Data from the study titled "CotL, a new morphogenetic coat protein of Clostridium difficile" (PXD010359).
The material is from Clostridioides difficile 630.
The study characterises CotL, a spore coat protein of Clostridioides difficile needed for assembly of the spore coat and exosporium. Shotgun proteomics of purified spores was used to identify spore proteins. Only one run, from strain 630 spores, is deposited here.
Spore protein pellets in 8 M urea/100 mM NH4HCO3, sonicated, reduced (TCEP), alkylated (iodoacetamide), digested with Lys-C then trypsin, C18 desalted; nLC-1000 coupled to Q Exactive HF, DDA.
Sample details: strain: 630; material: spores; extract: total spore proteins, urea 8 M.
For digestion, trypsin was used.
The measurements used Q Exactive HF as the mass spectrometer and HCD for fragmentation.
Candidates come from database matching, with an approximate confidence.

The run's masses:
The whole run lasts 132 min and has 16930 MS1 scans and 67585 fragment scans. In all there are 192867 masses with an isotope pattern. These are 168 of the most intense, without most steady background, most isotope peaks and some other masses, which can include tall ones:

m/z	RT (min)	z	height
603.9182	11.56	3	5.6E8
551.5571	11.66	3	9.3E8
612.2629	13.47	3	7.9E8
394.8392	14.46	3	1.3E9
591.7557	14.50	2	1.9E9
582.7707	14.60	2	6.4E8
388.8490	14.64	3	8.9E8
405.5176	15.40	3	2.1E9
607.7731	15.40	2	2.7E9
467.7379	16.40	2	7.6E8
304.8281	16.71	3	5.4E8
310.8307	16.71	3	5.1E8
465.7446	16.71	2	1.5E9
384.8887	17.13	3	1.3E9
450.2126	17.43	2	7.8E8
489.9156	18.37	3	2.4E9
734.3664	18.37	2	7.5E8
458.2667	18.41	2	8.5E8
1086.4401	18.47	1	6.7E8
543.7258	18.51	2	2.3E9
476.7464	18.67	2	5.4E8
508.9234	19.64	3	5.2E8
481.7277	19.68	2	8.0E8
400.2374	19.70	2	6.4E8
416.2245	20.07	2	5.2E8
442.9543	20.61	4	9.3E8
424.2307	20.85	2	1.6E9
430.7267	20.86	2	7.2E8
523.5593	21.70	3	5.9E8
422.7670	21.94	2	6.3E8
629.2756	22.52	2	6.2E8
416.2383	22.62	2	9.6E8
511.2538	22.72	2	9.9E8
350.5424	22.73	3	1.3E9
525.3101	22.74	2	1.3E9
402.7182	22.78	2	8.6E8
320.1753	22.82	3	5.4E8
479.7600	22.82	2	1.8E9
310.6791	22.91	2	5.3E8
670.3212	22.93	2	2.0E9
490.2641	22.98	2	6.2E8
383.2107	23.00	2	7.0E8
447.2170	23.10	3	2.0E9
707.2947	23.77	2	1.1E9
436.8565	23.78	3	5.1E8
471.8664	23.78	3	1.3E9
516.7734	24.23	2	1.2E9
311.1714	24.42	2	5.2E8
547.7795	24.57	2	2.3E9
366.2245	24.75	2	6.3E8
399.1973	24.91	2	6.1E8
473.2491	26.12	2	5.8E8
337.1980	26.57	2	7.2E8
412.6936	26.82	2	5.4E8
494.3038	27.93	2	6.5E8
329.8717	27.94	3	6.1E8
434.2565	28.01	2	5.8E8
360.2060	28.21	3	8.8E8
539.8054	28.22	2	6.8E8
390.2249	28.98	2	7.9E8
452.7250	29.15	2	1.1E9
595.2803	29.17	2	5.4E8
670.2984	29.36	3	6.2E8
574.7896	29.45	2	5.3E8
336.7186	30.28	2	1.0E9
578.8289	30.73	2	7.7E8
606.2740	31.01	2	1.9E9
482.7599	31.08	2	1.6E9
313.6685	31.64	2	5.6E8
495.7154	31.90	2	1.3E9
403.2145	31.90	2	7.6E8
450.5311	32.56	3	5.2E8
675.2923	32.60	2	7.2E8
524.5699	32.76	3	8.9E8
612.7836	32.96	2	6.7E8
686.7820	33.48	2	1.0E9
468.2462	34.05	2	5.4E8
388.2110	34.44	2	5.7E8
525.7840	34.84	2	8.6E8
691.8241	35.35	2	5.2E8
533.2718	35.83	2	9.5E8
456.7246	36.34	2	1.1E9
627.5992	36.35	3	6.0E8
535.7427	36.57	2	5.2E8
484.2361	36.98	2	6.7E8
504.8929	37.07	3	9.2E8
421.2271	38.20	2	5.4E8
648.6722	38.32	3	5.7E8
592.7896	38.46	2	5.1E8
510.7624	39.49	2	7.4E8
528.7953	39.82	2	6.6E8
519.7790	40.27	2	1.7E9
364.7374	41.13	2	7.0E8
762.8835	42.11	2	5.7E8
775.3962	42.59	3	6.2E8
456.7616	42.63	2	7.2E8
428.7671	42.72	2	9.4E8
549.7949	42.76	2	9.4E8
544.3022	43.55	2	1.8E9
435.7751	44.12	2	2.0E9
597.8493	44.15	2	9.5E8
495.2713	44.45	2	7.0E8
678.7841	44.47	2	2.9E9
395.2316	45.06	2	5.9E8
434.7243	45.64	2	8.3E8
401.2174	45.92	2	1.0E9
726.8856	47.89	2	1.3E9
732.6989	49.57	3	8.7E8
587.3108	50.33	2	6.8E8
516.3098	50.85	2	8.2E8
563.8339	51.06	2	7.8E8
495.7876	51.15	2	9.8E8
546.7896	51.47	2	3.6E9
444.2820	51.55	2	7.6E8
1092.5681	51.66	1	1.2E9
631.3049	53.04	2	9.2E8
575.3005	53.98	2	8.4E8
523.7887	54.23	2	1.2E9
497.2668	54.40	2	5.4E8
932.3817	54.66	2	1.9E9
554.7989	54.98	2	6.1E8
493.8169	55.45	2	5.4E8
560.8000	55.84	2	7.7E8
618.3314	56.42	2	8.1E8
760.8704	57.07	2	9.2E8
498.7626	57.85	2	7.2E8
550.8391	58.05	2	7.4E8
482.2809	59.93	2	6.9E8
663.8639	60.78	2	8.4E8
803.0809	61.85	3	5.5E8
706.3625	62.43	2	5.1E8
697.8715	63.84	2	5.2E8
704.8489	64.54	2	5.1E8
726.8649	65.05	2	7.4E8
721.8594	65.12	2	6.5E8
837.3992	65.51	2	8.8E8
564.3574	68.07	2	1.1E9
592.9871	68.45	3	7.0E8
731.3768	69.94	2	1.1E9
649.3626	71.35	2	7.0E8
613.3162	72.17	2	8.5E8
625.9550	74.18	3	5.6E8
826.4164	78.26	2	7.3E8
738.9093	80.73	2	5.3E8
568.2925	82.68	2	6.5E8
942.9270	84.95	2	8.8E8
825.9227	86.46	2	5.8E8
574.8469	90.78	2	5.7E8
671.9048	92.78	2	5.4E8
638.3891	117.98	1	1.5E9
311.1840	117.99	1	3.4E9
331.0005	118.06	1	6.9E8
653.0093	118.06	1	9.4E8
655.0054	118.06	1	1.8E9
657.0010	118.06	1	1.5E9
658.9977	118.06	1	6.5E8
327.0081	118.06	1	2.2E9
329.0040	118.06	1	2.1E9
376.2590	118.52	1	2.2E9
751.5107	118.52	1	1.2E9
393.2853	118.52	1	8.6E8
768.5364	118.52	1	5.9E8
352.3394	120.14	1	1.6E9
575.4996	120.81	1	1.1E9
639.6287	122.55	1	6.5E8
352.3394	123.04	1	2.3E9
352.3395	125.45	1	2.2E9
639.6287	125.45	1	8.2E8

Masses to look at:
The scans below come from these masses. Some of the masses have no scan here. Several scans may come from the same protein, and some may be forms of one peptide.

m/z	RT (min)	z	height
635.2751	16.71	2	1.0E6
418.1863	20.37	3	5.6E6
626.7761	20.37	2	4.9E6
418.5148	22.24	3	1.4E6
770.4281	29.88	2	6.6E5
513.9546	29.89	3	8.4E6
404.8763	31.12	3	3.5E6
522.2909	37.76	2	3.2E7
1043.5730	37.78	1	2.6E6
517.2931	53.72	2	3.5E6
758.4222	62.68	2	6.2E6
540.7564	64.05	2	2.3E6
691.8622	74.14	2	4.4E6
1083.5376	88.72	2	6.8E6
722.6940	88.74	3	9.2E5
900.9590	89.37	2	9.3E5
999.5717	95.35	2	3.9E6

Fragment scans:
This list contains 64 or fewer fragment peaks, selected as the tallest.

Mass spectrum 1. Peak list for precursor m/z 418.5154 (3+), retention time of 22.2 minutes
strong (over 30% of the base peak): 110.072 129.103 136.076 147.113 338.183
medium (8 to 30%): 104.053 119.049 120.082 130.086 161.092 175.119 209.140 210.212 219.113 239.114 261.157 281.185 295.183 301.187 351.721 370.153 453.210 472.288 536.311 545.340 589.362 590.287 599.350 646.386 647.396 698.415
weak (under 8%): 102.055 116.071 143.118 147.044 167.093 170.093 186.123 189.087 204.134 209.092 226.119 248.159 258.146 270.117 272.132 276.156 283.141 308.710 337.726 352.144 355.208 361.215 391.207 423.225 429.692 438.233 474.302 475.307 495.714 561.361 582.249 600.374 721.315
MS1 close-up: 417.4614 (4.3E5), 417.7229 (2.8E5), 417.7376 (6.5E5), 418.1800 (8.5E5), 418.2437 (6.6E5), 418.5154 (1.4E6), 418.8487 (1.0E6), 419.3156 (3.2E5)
Annotation:
| m/z | ion |
|---|---|
| 147.11 | y_1 |
| 261.16 | y_2 |
| 590.29 | y_5 |
| 721.32 | y_6 |
| 429.69 | y_7^2+ |
| 129.10 | y_1-18 |
| 130.09 | y_1-17 |
| 352.14 | internal MTH-18 |
| 370.15 | internal MTH |
| 104.05 | imm. M |
| 110.07 | imm. H |
| 136.08 | imm. Y |
Call: YMTHMVDN(+0.98)NK
Posterior probability: 85%
Runners-up: YMTHMVDNN(+0.98)K (10%)
Source protein: D-proline reductase proprotein prdA (prdA, Q17ZY9)

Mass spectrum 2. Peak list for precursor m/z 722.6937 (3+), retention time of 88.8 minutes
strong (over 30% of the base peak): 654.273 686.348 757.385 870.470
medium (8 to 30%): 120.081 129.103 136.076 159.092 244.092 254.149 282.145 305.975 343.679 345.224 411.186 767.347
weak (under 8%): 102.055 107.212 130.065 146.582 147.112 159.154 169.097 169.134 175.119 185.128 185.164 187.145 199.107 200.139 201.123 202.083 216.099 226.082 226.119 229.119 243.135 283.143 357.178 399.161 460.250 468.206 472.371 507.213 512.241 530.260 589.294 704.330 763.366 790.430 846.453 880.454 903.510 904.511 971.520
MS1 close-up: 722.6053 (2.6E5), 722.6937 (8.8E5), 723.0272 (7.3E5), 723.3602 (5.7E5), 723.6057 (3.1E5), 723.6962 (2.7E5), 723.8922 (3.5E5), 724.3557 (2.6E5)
Annotation:
| m/z | ion |
|---|---|
| 175.12 | y_1 |
| 345.22 | y_3 |
| 460.25 | y_4 |
| 589.29 | y_5 |
| 686.35 | y_6 |
| 343.68 | y_6^2+ |
| 757.39 | y_7 |
| 870.47 | y_8 |
| 971.52 | y_9 |
| 282.15 | b_3 |
| 411.19 | b_4 |
| 654.27 | b_6 |
| 767.35 | b_7 |
| 880.45 | b_8 |
| 507.21 | b_5-18 |
| 254.15 | a_3 |
| 169.10 | internal AP |
| 185.13 | internal LA |
| 201.12 | internal LS |
| 202.08 | internal SN |
| 216.10 | internal NT |
| 226.08 | internal EN-18 |
| 243.14 | internal IE |
| 244.09 | internal EN |
| 357.18 | internal IEN |
| 102.06 | imm. E |
Call: (-17.03)-QGIENEILSNNTLAPEDAVR
Posterior probability: 99%
Runners-up: none
Source protein: D-proline reductase proprotein prdA (prdA, Q17ZY9)

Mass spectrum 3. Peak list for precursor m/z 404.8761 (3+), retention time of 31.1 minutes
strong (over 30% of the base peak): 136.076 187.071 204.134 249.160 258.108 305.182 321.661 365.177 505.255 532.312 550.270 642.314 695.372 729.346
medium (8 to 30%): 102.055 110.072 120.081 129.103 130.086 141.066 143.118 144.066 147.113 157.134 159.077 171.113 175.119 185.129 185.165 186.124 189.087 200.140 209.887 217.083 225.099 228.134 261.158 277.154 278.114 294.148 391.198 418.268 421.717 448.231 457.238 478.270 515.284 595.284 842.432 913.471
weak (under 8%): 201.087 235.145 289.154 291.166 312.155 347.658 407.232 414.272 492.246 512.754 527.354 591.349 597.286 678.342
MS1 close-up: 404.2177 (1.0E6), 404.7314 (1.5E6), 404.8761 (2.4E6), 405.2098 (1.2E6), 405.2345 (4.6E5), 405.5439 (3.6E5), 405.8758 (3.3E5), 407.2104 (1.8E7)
Annotation:
| m/z | ion |
|---|---|
| 175.12 | y_1 |
| 448.23 | y_3 |
| 505.26 | y_4 |
| 642.31 | y_5 |
| 321.66 | y_5^2+ |
| 729.35 | y_6 |
| 365.18 | y_6^2+ |
| 842.43 | y_7 |
| 421.72 | y_7^2+ |
| 913.47 | y_8 |
| 457.24 | y_8^2+ |
| 550.27 | y_10^2+ |
| 171.11 | b_2 |
| 512.75 | y_9-18^2+ |
| 143.12 | a_2 |
| 258.11 | internal GEA |
| 102.06 | imm. E |
| 110.07 | imm. H |
Call: LGEALSHGC(+57.02)IR
Posterior probability: 99%
Runners-up: none
Source protein: SH3 type 3 domain-containing protein (CD630_30070, Q184J8)

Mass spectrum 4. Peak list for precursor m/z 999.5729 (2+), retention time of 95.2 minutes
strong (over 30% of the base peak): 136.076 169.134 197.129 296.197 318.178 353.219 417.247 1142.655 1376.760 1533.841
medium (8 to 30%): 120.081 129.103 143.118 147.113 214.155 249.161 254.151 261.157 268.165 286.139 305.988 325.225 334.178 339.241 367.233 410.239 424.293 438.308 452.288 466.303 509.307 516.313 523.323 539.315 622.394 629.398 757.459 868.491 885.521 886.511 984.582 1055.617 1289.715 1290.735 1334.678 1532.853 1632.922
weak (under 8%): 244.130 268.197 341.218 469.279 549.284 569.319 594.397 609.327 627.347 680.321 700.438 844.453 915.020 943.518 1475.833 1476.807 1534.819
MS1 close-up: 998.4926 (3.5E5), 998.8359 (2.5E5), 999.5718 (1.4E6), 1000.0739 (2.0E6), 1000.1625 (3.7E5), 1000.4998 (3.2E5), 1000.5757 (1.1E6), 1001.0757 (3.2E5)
Annotation:
| m/z | ion |
|---|---|
| 147.11 | y_1 |
| 261.16 | y_2 |
| 318.18 | y_3 |
| 417.25 | y_4 |
| 516.31 | y_5 |
| 629.40 | y_6 |
| 700.44 | y_7 |
| 757.46 | y_8 |
| 885.52 | y_9 |
| 984.58 | y_10 |
| 1055.62 | y_11 |
| 1142.66 | y_12 |
| 1289.72 | y_13 |
| 1376.76 | y_14 |
| 1475.83 | y_15 |
| 1532.85 | y_16 |
| 268.17 | b_3 |
| 367.23 | b_4 |
| 466.30 | b_5 |
| 523.32 | b_6 |
| 622.39 | b_7 |
| 943.52 | b_10 |
| 129.10 | y_1-18 |
| 244.13 | y_2-17 |
| 868.49 | y_9-17 |
| 143.12 | a_2 |
| 339.24 | a_4 |
| 438.31 | a_5 |
| 594.40 | a_7 |
| 169.13 | internal PV-28 |
| 197.13 | internal PV |
| 296.20 | internal PVV |
| 334.18 | internal VSF |
| 341.22 | internal GALV |
| 353.22 | internal PVVG |
| 452.29 | internal PVVGV |
| 120.08 | imm. F |
Call: GIPVVGVSFSAVQGALVVGNK
Posterior probability: 99%
Runners-up: none
Source protein: D-proline reductase proprotein prdA (prdA, Q17ZY9)

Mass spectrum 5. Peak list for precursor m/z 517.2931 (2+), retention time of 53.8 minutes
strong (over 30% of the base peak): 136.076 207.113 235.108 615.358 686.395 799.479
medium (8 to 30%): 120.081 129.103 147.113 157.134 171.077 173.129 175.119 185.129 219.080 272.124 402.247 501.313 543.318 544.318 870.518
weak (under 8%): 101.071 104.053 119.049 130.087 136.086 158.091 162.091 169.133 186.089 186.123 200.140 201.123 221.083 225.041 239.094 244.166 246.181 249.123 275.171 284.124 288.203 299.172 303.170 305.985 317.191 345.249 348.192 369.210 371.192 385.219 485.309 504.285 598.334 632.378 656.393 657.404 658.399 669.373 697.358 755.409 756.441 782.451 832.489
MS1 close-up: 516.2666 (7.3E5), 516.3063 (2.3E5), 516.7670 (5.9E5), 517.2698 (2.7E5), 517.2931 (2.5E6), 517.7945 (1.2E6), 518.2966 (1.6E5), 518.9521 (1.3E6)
Annotation:
| m/z | ion |
|---|---|
| 175.12 | y_1 |
| 288.20 | y_2 |
| 402.25 | y_3 |
| 501.31 | y_4 |
| 615.36 | y_5 |
| 686.40 | y_6 |
| 799.48 | y_7 |
| 870.52 | y_8 |
| 235.11 | b_2 |
| 348.19 | b_3 |
| 158.09 | y_1-17 |
| 385.22 | y_3-17 |
| 598.33 | y_5-17 |
| 669.37 | y_6-17 |
| 782.45 | y_7-17 |
| 207.11 | a_2 |
| 157.13 | internal AL-28 |
| 185.13 | internal AL |
| 186.09 | internal AN |
| 299.17 | internal LAN |
| 136.08 | imm. Y |
Call: YALANVNLR
Posterior probability: 99%
Runners-up: none
Source protein: SH3 type 3 domain-containing protein (CD630_30070, Q184J8)

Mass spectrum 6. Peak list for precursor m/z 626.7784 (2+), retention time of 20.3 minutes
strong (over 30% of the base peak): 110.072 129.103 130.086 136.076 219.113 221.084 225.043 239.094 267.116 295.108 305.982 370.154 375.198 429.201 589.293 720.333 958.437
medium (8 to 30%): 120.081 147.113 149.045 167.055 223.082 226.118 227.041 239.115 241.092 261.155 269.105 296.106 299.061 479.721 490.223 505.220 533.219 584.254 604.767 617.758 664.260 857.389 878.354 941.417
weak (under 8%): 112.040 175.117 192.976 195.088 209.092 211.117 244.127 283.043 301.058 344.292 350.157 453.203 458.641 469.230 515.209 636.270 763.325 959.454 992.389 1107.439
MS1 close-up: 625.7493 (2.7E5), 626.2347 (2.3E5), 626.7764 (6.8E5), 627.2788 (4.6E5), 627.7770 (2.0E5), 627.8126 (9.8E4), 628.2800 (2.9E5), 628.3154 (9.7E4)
Relative to scan 1, the neutral mass is about 0.98 Da lighter. The peaks in common include scan 1's y_1 and y_2. Shifted by that mass, divided by the ion's charge: that scan's y_5 to 589.29, y_6 to 720.33, y_7^2+ to 429.20.
Annotation:
| m/z | ion |
|---|---|
| 147.11 | y_1 |
| 261.16 | y_2 |
| 375.20 | y_3 |
| 490.22 | y_4 |
| 589.29 | y_5 |
| 720.33 | y_6 |
| 857.39 | y_7 |
| 429.20 | y_7^2+ |
| 958.44 | y_8 |
| 479.72 | y_8^2+ |
| 295.11 | b_2 |
| 533.22 | b_4 |
| 664.26 | b_5 |
| 763.33 | b_6 |
| 878.35 | b_7 |
| 992.39 | b_8 |
| 129.10 | y_1-18 |
| 130.09 | y_1-17 |
| 244.13 | y_2-17 |
| 941.42 | y_8-17 |
| 515.21 | b_4-18 |
| 267.12 | a_2 |
| 505.22 | a_4 |
| 211.12 | internal TH-28 |
| 239.12 | internal TH |
| 269.11 | internal HM |
| 370.15 | internal MTH |
| 110.07 | imm. H |
| 136.08 | imm. Y |
Call: YMTHMVDNNK
Posterior probability: 99%
Runners-up: none
Source protein: D-proline reductase proprotein prdA (prdA, Q17ZY9)

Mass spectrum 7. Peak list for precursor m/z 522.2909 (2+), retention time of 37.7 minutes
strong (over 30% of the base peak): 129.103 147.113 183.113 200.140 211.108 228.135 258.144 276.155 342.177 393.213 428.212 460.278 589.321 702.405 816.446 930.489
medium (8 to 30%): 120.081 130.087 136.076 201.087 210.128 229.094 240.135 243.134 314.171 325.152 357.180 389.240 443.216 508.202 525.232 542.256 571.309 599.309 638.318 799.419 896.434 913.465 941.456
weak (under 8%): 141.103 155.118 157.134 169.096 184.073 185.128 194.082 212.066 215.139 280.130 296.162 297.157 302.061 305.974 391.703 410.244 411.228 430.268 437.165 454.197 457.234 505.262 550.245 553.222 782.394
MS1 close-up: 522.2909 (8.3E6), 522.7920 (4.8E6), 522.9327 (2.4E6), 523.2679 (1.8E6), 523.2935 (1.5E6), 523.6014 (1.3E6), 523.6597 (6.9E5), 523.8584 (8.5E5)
Annotation:
| m/z | ion |
|---|---|
| 147.11 | y_1 |
| 276.16 | y_2 |
| 389.24 | y_3 |
| 460.28 | y_4 |
| 589.32 | y_5 |
| 702.41 | y_6 |
| 816.45 | y_7 |
| 930.49 | y_8 |
| 228.14 | b_2 |
| 342.18 | b_3 |
| 129.10 | y_1-18 |
| 130.09 | y_1-17 |
| 258.14 | y_2-18 |
| 571.31 | y_5-18 |
| 799.42 | y_7-17 |
| 913.47 | y_8-17 |
| 457.23 | y_8-17^2+ |
| 211.11 | b_2-17 |
| 325.15 | b_3-17 |
| 638.32 | b_6-17 |
| 200.14 | a_2 |
| 157.13 | internal AI-28 |
| 185.13 | internal AI |
| 201.09 | internal EA |
| 215.14 | internal IE-28 |
| 229.09 | internal NN |
| 243.13 | internal IE |
| 296.16 | internal IEA-18 |
| 314.17 | internal IEA |
| 357.18 | internal NIE |
| 428.21 | internal NIEA |
| 443.22 | internal EAIE |
Call: LNNIEAIEK
Posterior probability: 99%
Runners-up: none
Source protein: D-proline reductase proprotein prdA (prdA, Q17ZY9)

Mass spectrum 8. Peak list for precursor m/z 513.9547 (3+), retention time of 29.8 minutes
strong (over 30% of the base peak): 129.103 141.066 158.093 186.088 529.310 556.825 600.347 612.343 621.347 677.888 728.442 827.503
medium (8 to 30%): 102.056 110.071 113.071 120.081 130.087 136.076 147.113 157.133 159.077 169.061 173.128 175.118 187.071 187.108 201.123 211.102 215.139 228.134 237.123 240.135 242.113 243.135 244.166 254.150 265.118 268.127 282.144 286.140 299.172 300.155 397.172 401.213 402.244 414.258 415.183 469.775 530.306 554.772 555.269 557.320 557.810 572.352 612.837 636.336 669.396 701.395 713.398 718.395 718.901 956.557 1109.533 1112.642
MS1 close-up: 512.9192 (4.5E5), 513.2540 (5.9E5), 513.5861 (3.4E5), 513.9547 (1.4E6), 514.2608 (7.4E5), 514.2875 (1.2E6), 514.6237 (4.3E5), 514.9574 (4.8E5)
Annotation:
| m/z | ion |
|---|---|
| 147.11 | y_1 |
| 529.31 | y_4 |
| 600.35 | y_5 |
| 728.44 | y_6 |
| 827.50 | y_7 |
| 414.26 | y_7^2+ |
| 956.56 | y_8 |
| 1112.64 | y_10 |
| 556.83 | y_10^2+ |
| 621.35 | y_11^2+ |
| 677.89 | y_12^2+ |
| 186.09 | b_2 |
| 299.17 | b_3 |
| 129.10 | y_1-18 |
| 130.09 | y_1-17 |
| 469.78 | y_8-18^2+ |
| 612.34 | y_11-18^2+ |
| 612.84 | y_11-17^2+ |
| 169.06 | b_2-17 |
| 282.14 | b_3-17 |
| 158.09 | a_2 |
| 159.08 | internal EG-28 |
| 187.07 | internal EG |
| 215.14 | internal IE-28 |
| 243.14 | internal IE |
| 286.14 | internal EGV |
| 300.16 | internal IEG |
| 415.18 | internal EGVE |
| 102.06 | imm. E |
Call: NAIEGVEVKAPERK
Posterior probability: 99%
Runners-up: none
Source protein: D-proline reductase proprotein prdA (prdA, Q17ZY9)

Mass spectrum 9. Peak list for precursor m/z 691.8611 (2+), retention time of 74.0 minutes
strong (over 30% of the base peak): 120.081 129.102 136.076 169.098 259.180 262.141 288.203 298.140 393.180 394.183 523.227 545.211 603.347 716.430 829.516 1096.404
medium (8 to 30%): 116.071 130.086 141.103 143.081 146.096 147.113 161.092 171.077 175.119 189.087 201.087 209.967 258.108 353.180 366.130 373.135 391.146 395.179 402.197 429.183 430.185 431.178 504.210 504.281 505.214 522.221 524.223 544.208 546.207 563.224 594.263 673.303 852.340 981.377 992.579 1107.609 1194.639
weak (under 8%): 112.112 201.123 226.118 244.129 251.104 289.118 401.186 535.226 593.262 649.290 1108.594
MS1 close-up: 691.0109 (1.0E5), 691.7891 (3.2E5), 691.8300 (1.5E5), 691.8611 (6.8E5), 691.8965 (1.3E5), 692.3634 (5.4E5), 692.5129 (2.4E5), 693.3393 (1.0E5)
Annotation:
| m/z | ion |
|---|---|
| 175.12 | y_1 |
| 288.20 | y_2 |
| 504.28 | y_4 |
| 603.35 | y_5 |
| 716.43 | y_6 |
| 829.52 | y_7 |
| 992.58 | y_8 |
| 1107.61 | y_9 |
| 1194.64 | y_10 |
| 189.09 | b_2 |
| 391.15 | b_4 |
| 171.08 | b_2-18 |
| 258.11 | b_3-18 |
| 373.14 | b_4-18 |
| 649.29 | b_6-18 |
| 161.09 | a_2 |
| 366.13 | internal SDY |
| 136.08 | imm. Y |
Call: STSDYLIVTDLR
Posterior probability: 99%
Runners-up: none
Source protein: SH3 type 3 domain-containing protein (CD630_30070, Q184J8)

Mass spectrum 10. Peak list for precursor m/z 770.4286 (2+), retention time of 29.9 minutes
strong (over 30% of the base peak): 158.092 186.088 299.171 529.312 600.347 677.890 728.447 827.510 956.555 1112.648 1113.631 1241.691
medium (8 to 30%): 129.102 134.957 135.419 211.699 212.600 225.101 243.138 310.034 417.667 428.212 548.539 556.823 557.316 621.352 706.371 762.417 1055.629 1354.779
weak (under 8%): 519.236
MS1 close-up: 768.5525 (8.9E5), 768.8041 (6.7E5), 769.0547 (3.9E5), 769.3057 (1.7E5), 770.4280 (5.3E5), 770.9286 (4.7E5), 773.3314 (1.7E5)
Same neutral mass as scan 8, at another charge and at about the same time. Shared peaks include that scan's y_5, y_6, y_7, y_8, y_10, y_10^2+, y_11^2+ and y_12^2+.
Annotation:
| m/z | ion |
|---|---|
| 529.31 | y_4 |
| 600.35 | y_5 |
| 728.45 | y_6 |
| 827.51 | y_7 |
| 956.56 | y_8 |
| 1055.63 | y_9 |
| 1112.65 | y_10 |
| 556.82 | y_10^2+ |
| 1241.69 | y_11 |
| 621.35 | y_11^2+ |
| 1354.78 | y_12 |
| 677.89 | y_12^2+ |
| 186.09 | b_2 |
| 299.17 | b_3 |
| 428.21 | b_4 |
| 129.10 | y_1-18 |
| 158.09 | a_2 |
Call: NAIEGVEVKAPERK
Posterior probability: 99%
Runners-up: none
Source protein: D-proline reductase proprotein prdA (prdA, Q17ZY9)

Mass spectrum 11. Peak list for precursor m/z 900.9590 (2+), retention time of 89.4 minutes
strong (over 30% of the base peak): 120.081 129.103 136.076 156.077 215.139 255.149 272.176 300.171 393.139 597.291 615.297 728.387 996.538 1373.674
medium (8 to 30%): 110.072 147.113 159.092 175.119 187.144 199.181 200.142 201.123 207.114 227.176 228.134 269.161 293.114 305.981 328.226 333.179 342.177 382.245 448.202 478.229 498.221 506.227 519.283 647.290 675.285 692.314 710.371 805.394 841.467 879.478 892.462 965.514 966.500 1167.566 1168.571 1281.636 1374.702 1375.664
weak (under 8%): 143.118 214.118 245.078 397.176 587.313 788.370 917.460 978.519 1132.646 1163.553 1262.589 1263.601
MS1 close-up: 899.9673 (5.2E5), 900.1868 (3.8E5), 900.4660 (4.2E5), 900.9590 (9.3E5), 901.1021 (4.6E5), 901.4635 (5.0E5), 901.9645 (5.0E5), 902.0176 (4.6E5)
Annotation:
| m/z | ion |
|---|---|
| 156.08 | y_1 |
| 269.16 | y_2 |
| 382.25 | y_3 |
| 996.54 | y_9 |
| 300.17 | b_2 |
| 805.39 | b_6 |
| 978.52 | y_9-18 |
| 675.29 | b_5-17 |
| 788.37 | b_6-17 |
| 272.18 | a_2 |
| 393.14 | internal YDN |
| 506.23 | internal IYDN |
| 615.30 | internal PDTTTV |
| 110.07 | imm. H |
| 136.08 | imm. Y |
| 159.09 | imm. W |
Call: WIYDNIPDTTTVIIH
Posterior probability: 90%
Runners-up: none
Source protein: SH3 type 3 domain-containing protein (CD630_30070, Q184J8)

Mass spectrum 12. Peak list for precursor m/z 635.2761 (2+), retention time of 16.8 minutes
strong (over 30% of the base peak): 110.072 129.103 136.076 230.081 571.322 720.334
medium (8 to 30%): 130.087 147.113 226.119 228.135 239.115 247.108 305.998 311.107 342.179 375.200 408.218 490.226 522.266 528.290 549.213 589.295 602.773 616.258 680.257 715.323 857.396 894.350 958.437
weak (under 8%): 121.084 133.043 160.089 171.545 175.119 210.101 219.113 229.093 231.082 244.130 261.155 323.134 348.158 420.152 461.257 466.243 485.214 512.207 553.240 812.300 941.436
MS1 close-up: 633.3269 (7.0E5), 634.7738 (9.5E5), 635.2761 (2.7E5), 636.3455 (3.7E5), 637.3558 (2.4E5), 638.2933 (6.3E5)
Annotation:
| m/z | ion |
|---|---|
| 147.11 | y_1 |
| 261.16 | y_2 |
| 375.20 | y_3 |
| 490.23 | y_4 |
| 589.30 | y_5 |
| 720.33 | y_6 |
| 857.40 | y_7 |
| 958.44 | y_8 |
| 553.24 | y_9^2+ |
| 311.11 | b_2 |
| 549.21 | b_4 |
| 680.26 | b_5 |
| 894.35 | b_7 |
| 129.10 | y_1-18 |
| 130.09 | y_1-17 |
| 244.13 | y_2-17 |
| 247.11 | b_2-64 |
| 348.16 | b_3-64 |
| 485.21 | b_4-64 |
| 616.26 | b_5-64 |
| 715.32 | b_6-64 |
| 602.77 | parent-64^2+ |
| 229.09 | internal NN |
| 239.12 | internal TH |
| 110.07 | imm. H |
| 136.08 | imm. Y |
Call: YM(+15.99)THMVDNNK at M+1
Posterior probability: 99%
Runners-up: none
Source protein: D-proline reductase proprotein prdA (prdA, Q17ZY9)

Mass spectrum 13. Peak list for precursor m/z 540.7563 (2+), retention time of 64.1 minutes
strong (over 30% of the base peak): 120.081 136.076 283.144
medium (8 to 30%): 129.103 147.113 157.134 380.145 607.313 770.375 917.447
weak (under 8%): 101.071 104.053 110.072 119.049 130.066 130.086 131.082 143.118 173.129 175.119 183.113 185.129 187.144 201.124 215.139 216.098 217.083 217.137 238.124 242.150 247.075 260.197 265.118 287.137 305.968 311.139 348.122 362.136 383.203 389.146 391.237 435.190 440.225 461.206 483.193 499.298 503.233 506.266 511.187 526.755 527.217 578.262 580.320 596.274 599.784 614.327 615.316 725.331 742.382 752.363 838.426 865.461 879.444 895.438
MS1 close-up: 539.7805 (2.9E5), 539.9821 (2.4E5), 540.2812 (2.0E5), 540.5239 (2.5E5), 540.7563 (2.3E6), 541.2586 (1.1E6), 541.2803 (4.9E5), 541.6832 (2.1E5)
Annotation:
| m/z | ion |
|---|---|
| 147.11 | y_1 |
| 260.20 | y_2 |
| 391.24 | y_3 |
| 506.27 | y_4 |
| 607.31 | y_5 |
| 770.38 | y_6 |
| 917.45 | y_7 |
| 311.14 | b_2 |
| 129.10 | y_1-18 |
| 130.09 | y_1-17 |
| 752.36 | y_6-18 |
| 283.14 | a_2 |
| 217.08 | internal TD |
| 247.08 | internal DM |
| 265.12 | internal YT |
| 348.12 | internal TDM |
| 362.14 | internal YTD-18 |
| 380.15 | internal YTD |
| 461.21 | internal TDMI |
| 511.19 | internal YTDM |
| 527.22 | internal FYTD |
| 104.05 | imm. M |
| 120.08 | imm. F |
| 136.08 | imm. Y |
Call: YFYTDMIK
Posterior probability: 99%
Runners-up: none
Source protein: SH3 type 3 domain-containing protein (CD630_30070, Q184J8)

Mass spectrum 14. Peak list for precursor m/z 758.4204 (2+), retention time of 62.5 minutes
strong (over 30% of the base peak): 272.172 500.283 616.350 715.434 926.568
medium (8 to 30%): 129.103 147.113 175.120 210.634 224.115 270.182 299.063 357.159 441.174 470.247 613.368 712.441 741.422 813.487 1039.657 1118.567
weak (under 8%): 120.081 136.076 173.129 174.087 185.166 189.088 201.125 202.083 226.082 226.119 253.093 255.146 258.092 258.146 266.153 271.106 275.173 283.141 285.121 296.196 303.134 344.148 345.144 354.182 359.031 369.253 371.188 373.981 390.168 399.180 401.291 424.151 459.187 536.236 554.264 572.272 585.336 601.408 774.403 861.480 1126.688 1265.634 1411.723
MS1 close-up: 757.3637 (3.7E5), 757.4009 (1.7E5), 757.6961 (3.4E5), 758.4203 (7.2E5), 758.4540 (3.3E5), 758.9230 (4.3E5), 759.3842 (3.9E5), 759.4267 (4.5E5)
Annotation:
| m/z | ion |
|---|---|
| 147.11 | y_1 |
| 275.17 | y_3 |
| 500.28 | y_5 |
| 613.37 | y_6 |
| 712.44 | y_7 |
| 813.49 | y_8 |
| 926.57 | y_9 |
| 1039.66 | y_10 |
| 1126.69 | y_11 |
| 189.09 | b_2 |
| 303.13 | b_3 |
| 390.17 | b_4 |
| 129.10 | y_1-18 |
| 201.13 | y_2-17 |
| 258.15 | y_3-17 |
| 285.12 | b_3-18 |
| 459.19 | b_5-18 |
| 572.27 | b_6-18 |
| 283.14 | internal PQG |
| 354.18 | internal PQGA |
Call: STNSSIITVIPQGAK
Posterior probability: 99%
Runners-up: none
Source protein: SH3 type 3 domain-containing protein (CD630_30070, Q184J8)

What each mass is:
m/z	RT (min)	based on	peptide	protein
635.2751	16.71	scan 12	YM(+15.99)THMVDNNK at M+1	prdA
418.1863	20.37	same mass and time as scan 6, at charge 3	YMTHMVDNNK	prdA
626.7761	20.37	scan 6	YMTHMVDNNK	prdA
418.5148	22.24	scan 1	YMTHMVDN(+0.98)NK (site uncertain)	prdA
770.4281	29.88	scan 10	NAIEGVEVKAPERK	prdA
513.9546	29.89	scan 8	NAIEGVEVKAPERK	prdA
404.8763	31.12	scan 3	LGEALSHGC(+57.02)IR	SH3 type 3 domain-containing protein (Q184J8)
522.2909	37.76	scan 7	LNNIEAIEK	prdA
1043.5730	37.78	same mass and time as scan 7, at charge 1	LNNIEAIEK	prdA
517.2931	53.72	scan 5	YALANVNLR	SH3 type 3 domain-containing protein (Q184J8)
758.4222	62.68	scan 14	STNSSIITVIPQGAK	SH3 type 3 domain-containing protein (Q184J8)
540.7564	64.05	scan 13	YFYTDMIK	SH3 type 3 domain-containing protein (Q184J8)
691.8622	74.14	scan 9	STSDYLIVTDLR	SH3 type 3 domain-containing protein (Q184J8)
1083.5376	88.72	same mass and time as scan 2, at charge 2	(-17.03)-QGIENEILSNNTLAPEDAVR	prdA
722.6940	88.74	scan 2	(-17.03)-QGIENEILSNNTLAPEDAVR	prdA
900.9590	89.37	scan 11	WIYDNIPDTTTVIIH	SH3 type 3 domain-containing protein (Q184J8)
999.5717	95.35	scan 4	GIPVVGVSFSAVQGALVVGNK	prdA

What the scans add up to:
- Scans 1, 2, 4, 6, 7, 8, 10 and 12: 5 peptides of D-proline reductase proprotein prdA (prdA, Q17ZY9). These scans cover residues 509-539, 542-561, 568-581 and 588-596 of its 626 residues.
- Scans 3, 5, 9, 11, 13 and 14: 6 peptides of SH3 type 3 domain-containing protein (CD630_30070, Q184J8). These scans cover residues 18-26, 30-44, 143-150, 159-170, 251-261 and 269-283 of its 283 residues.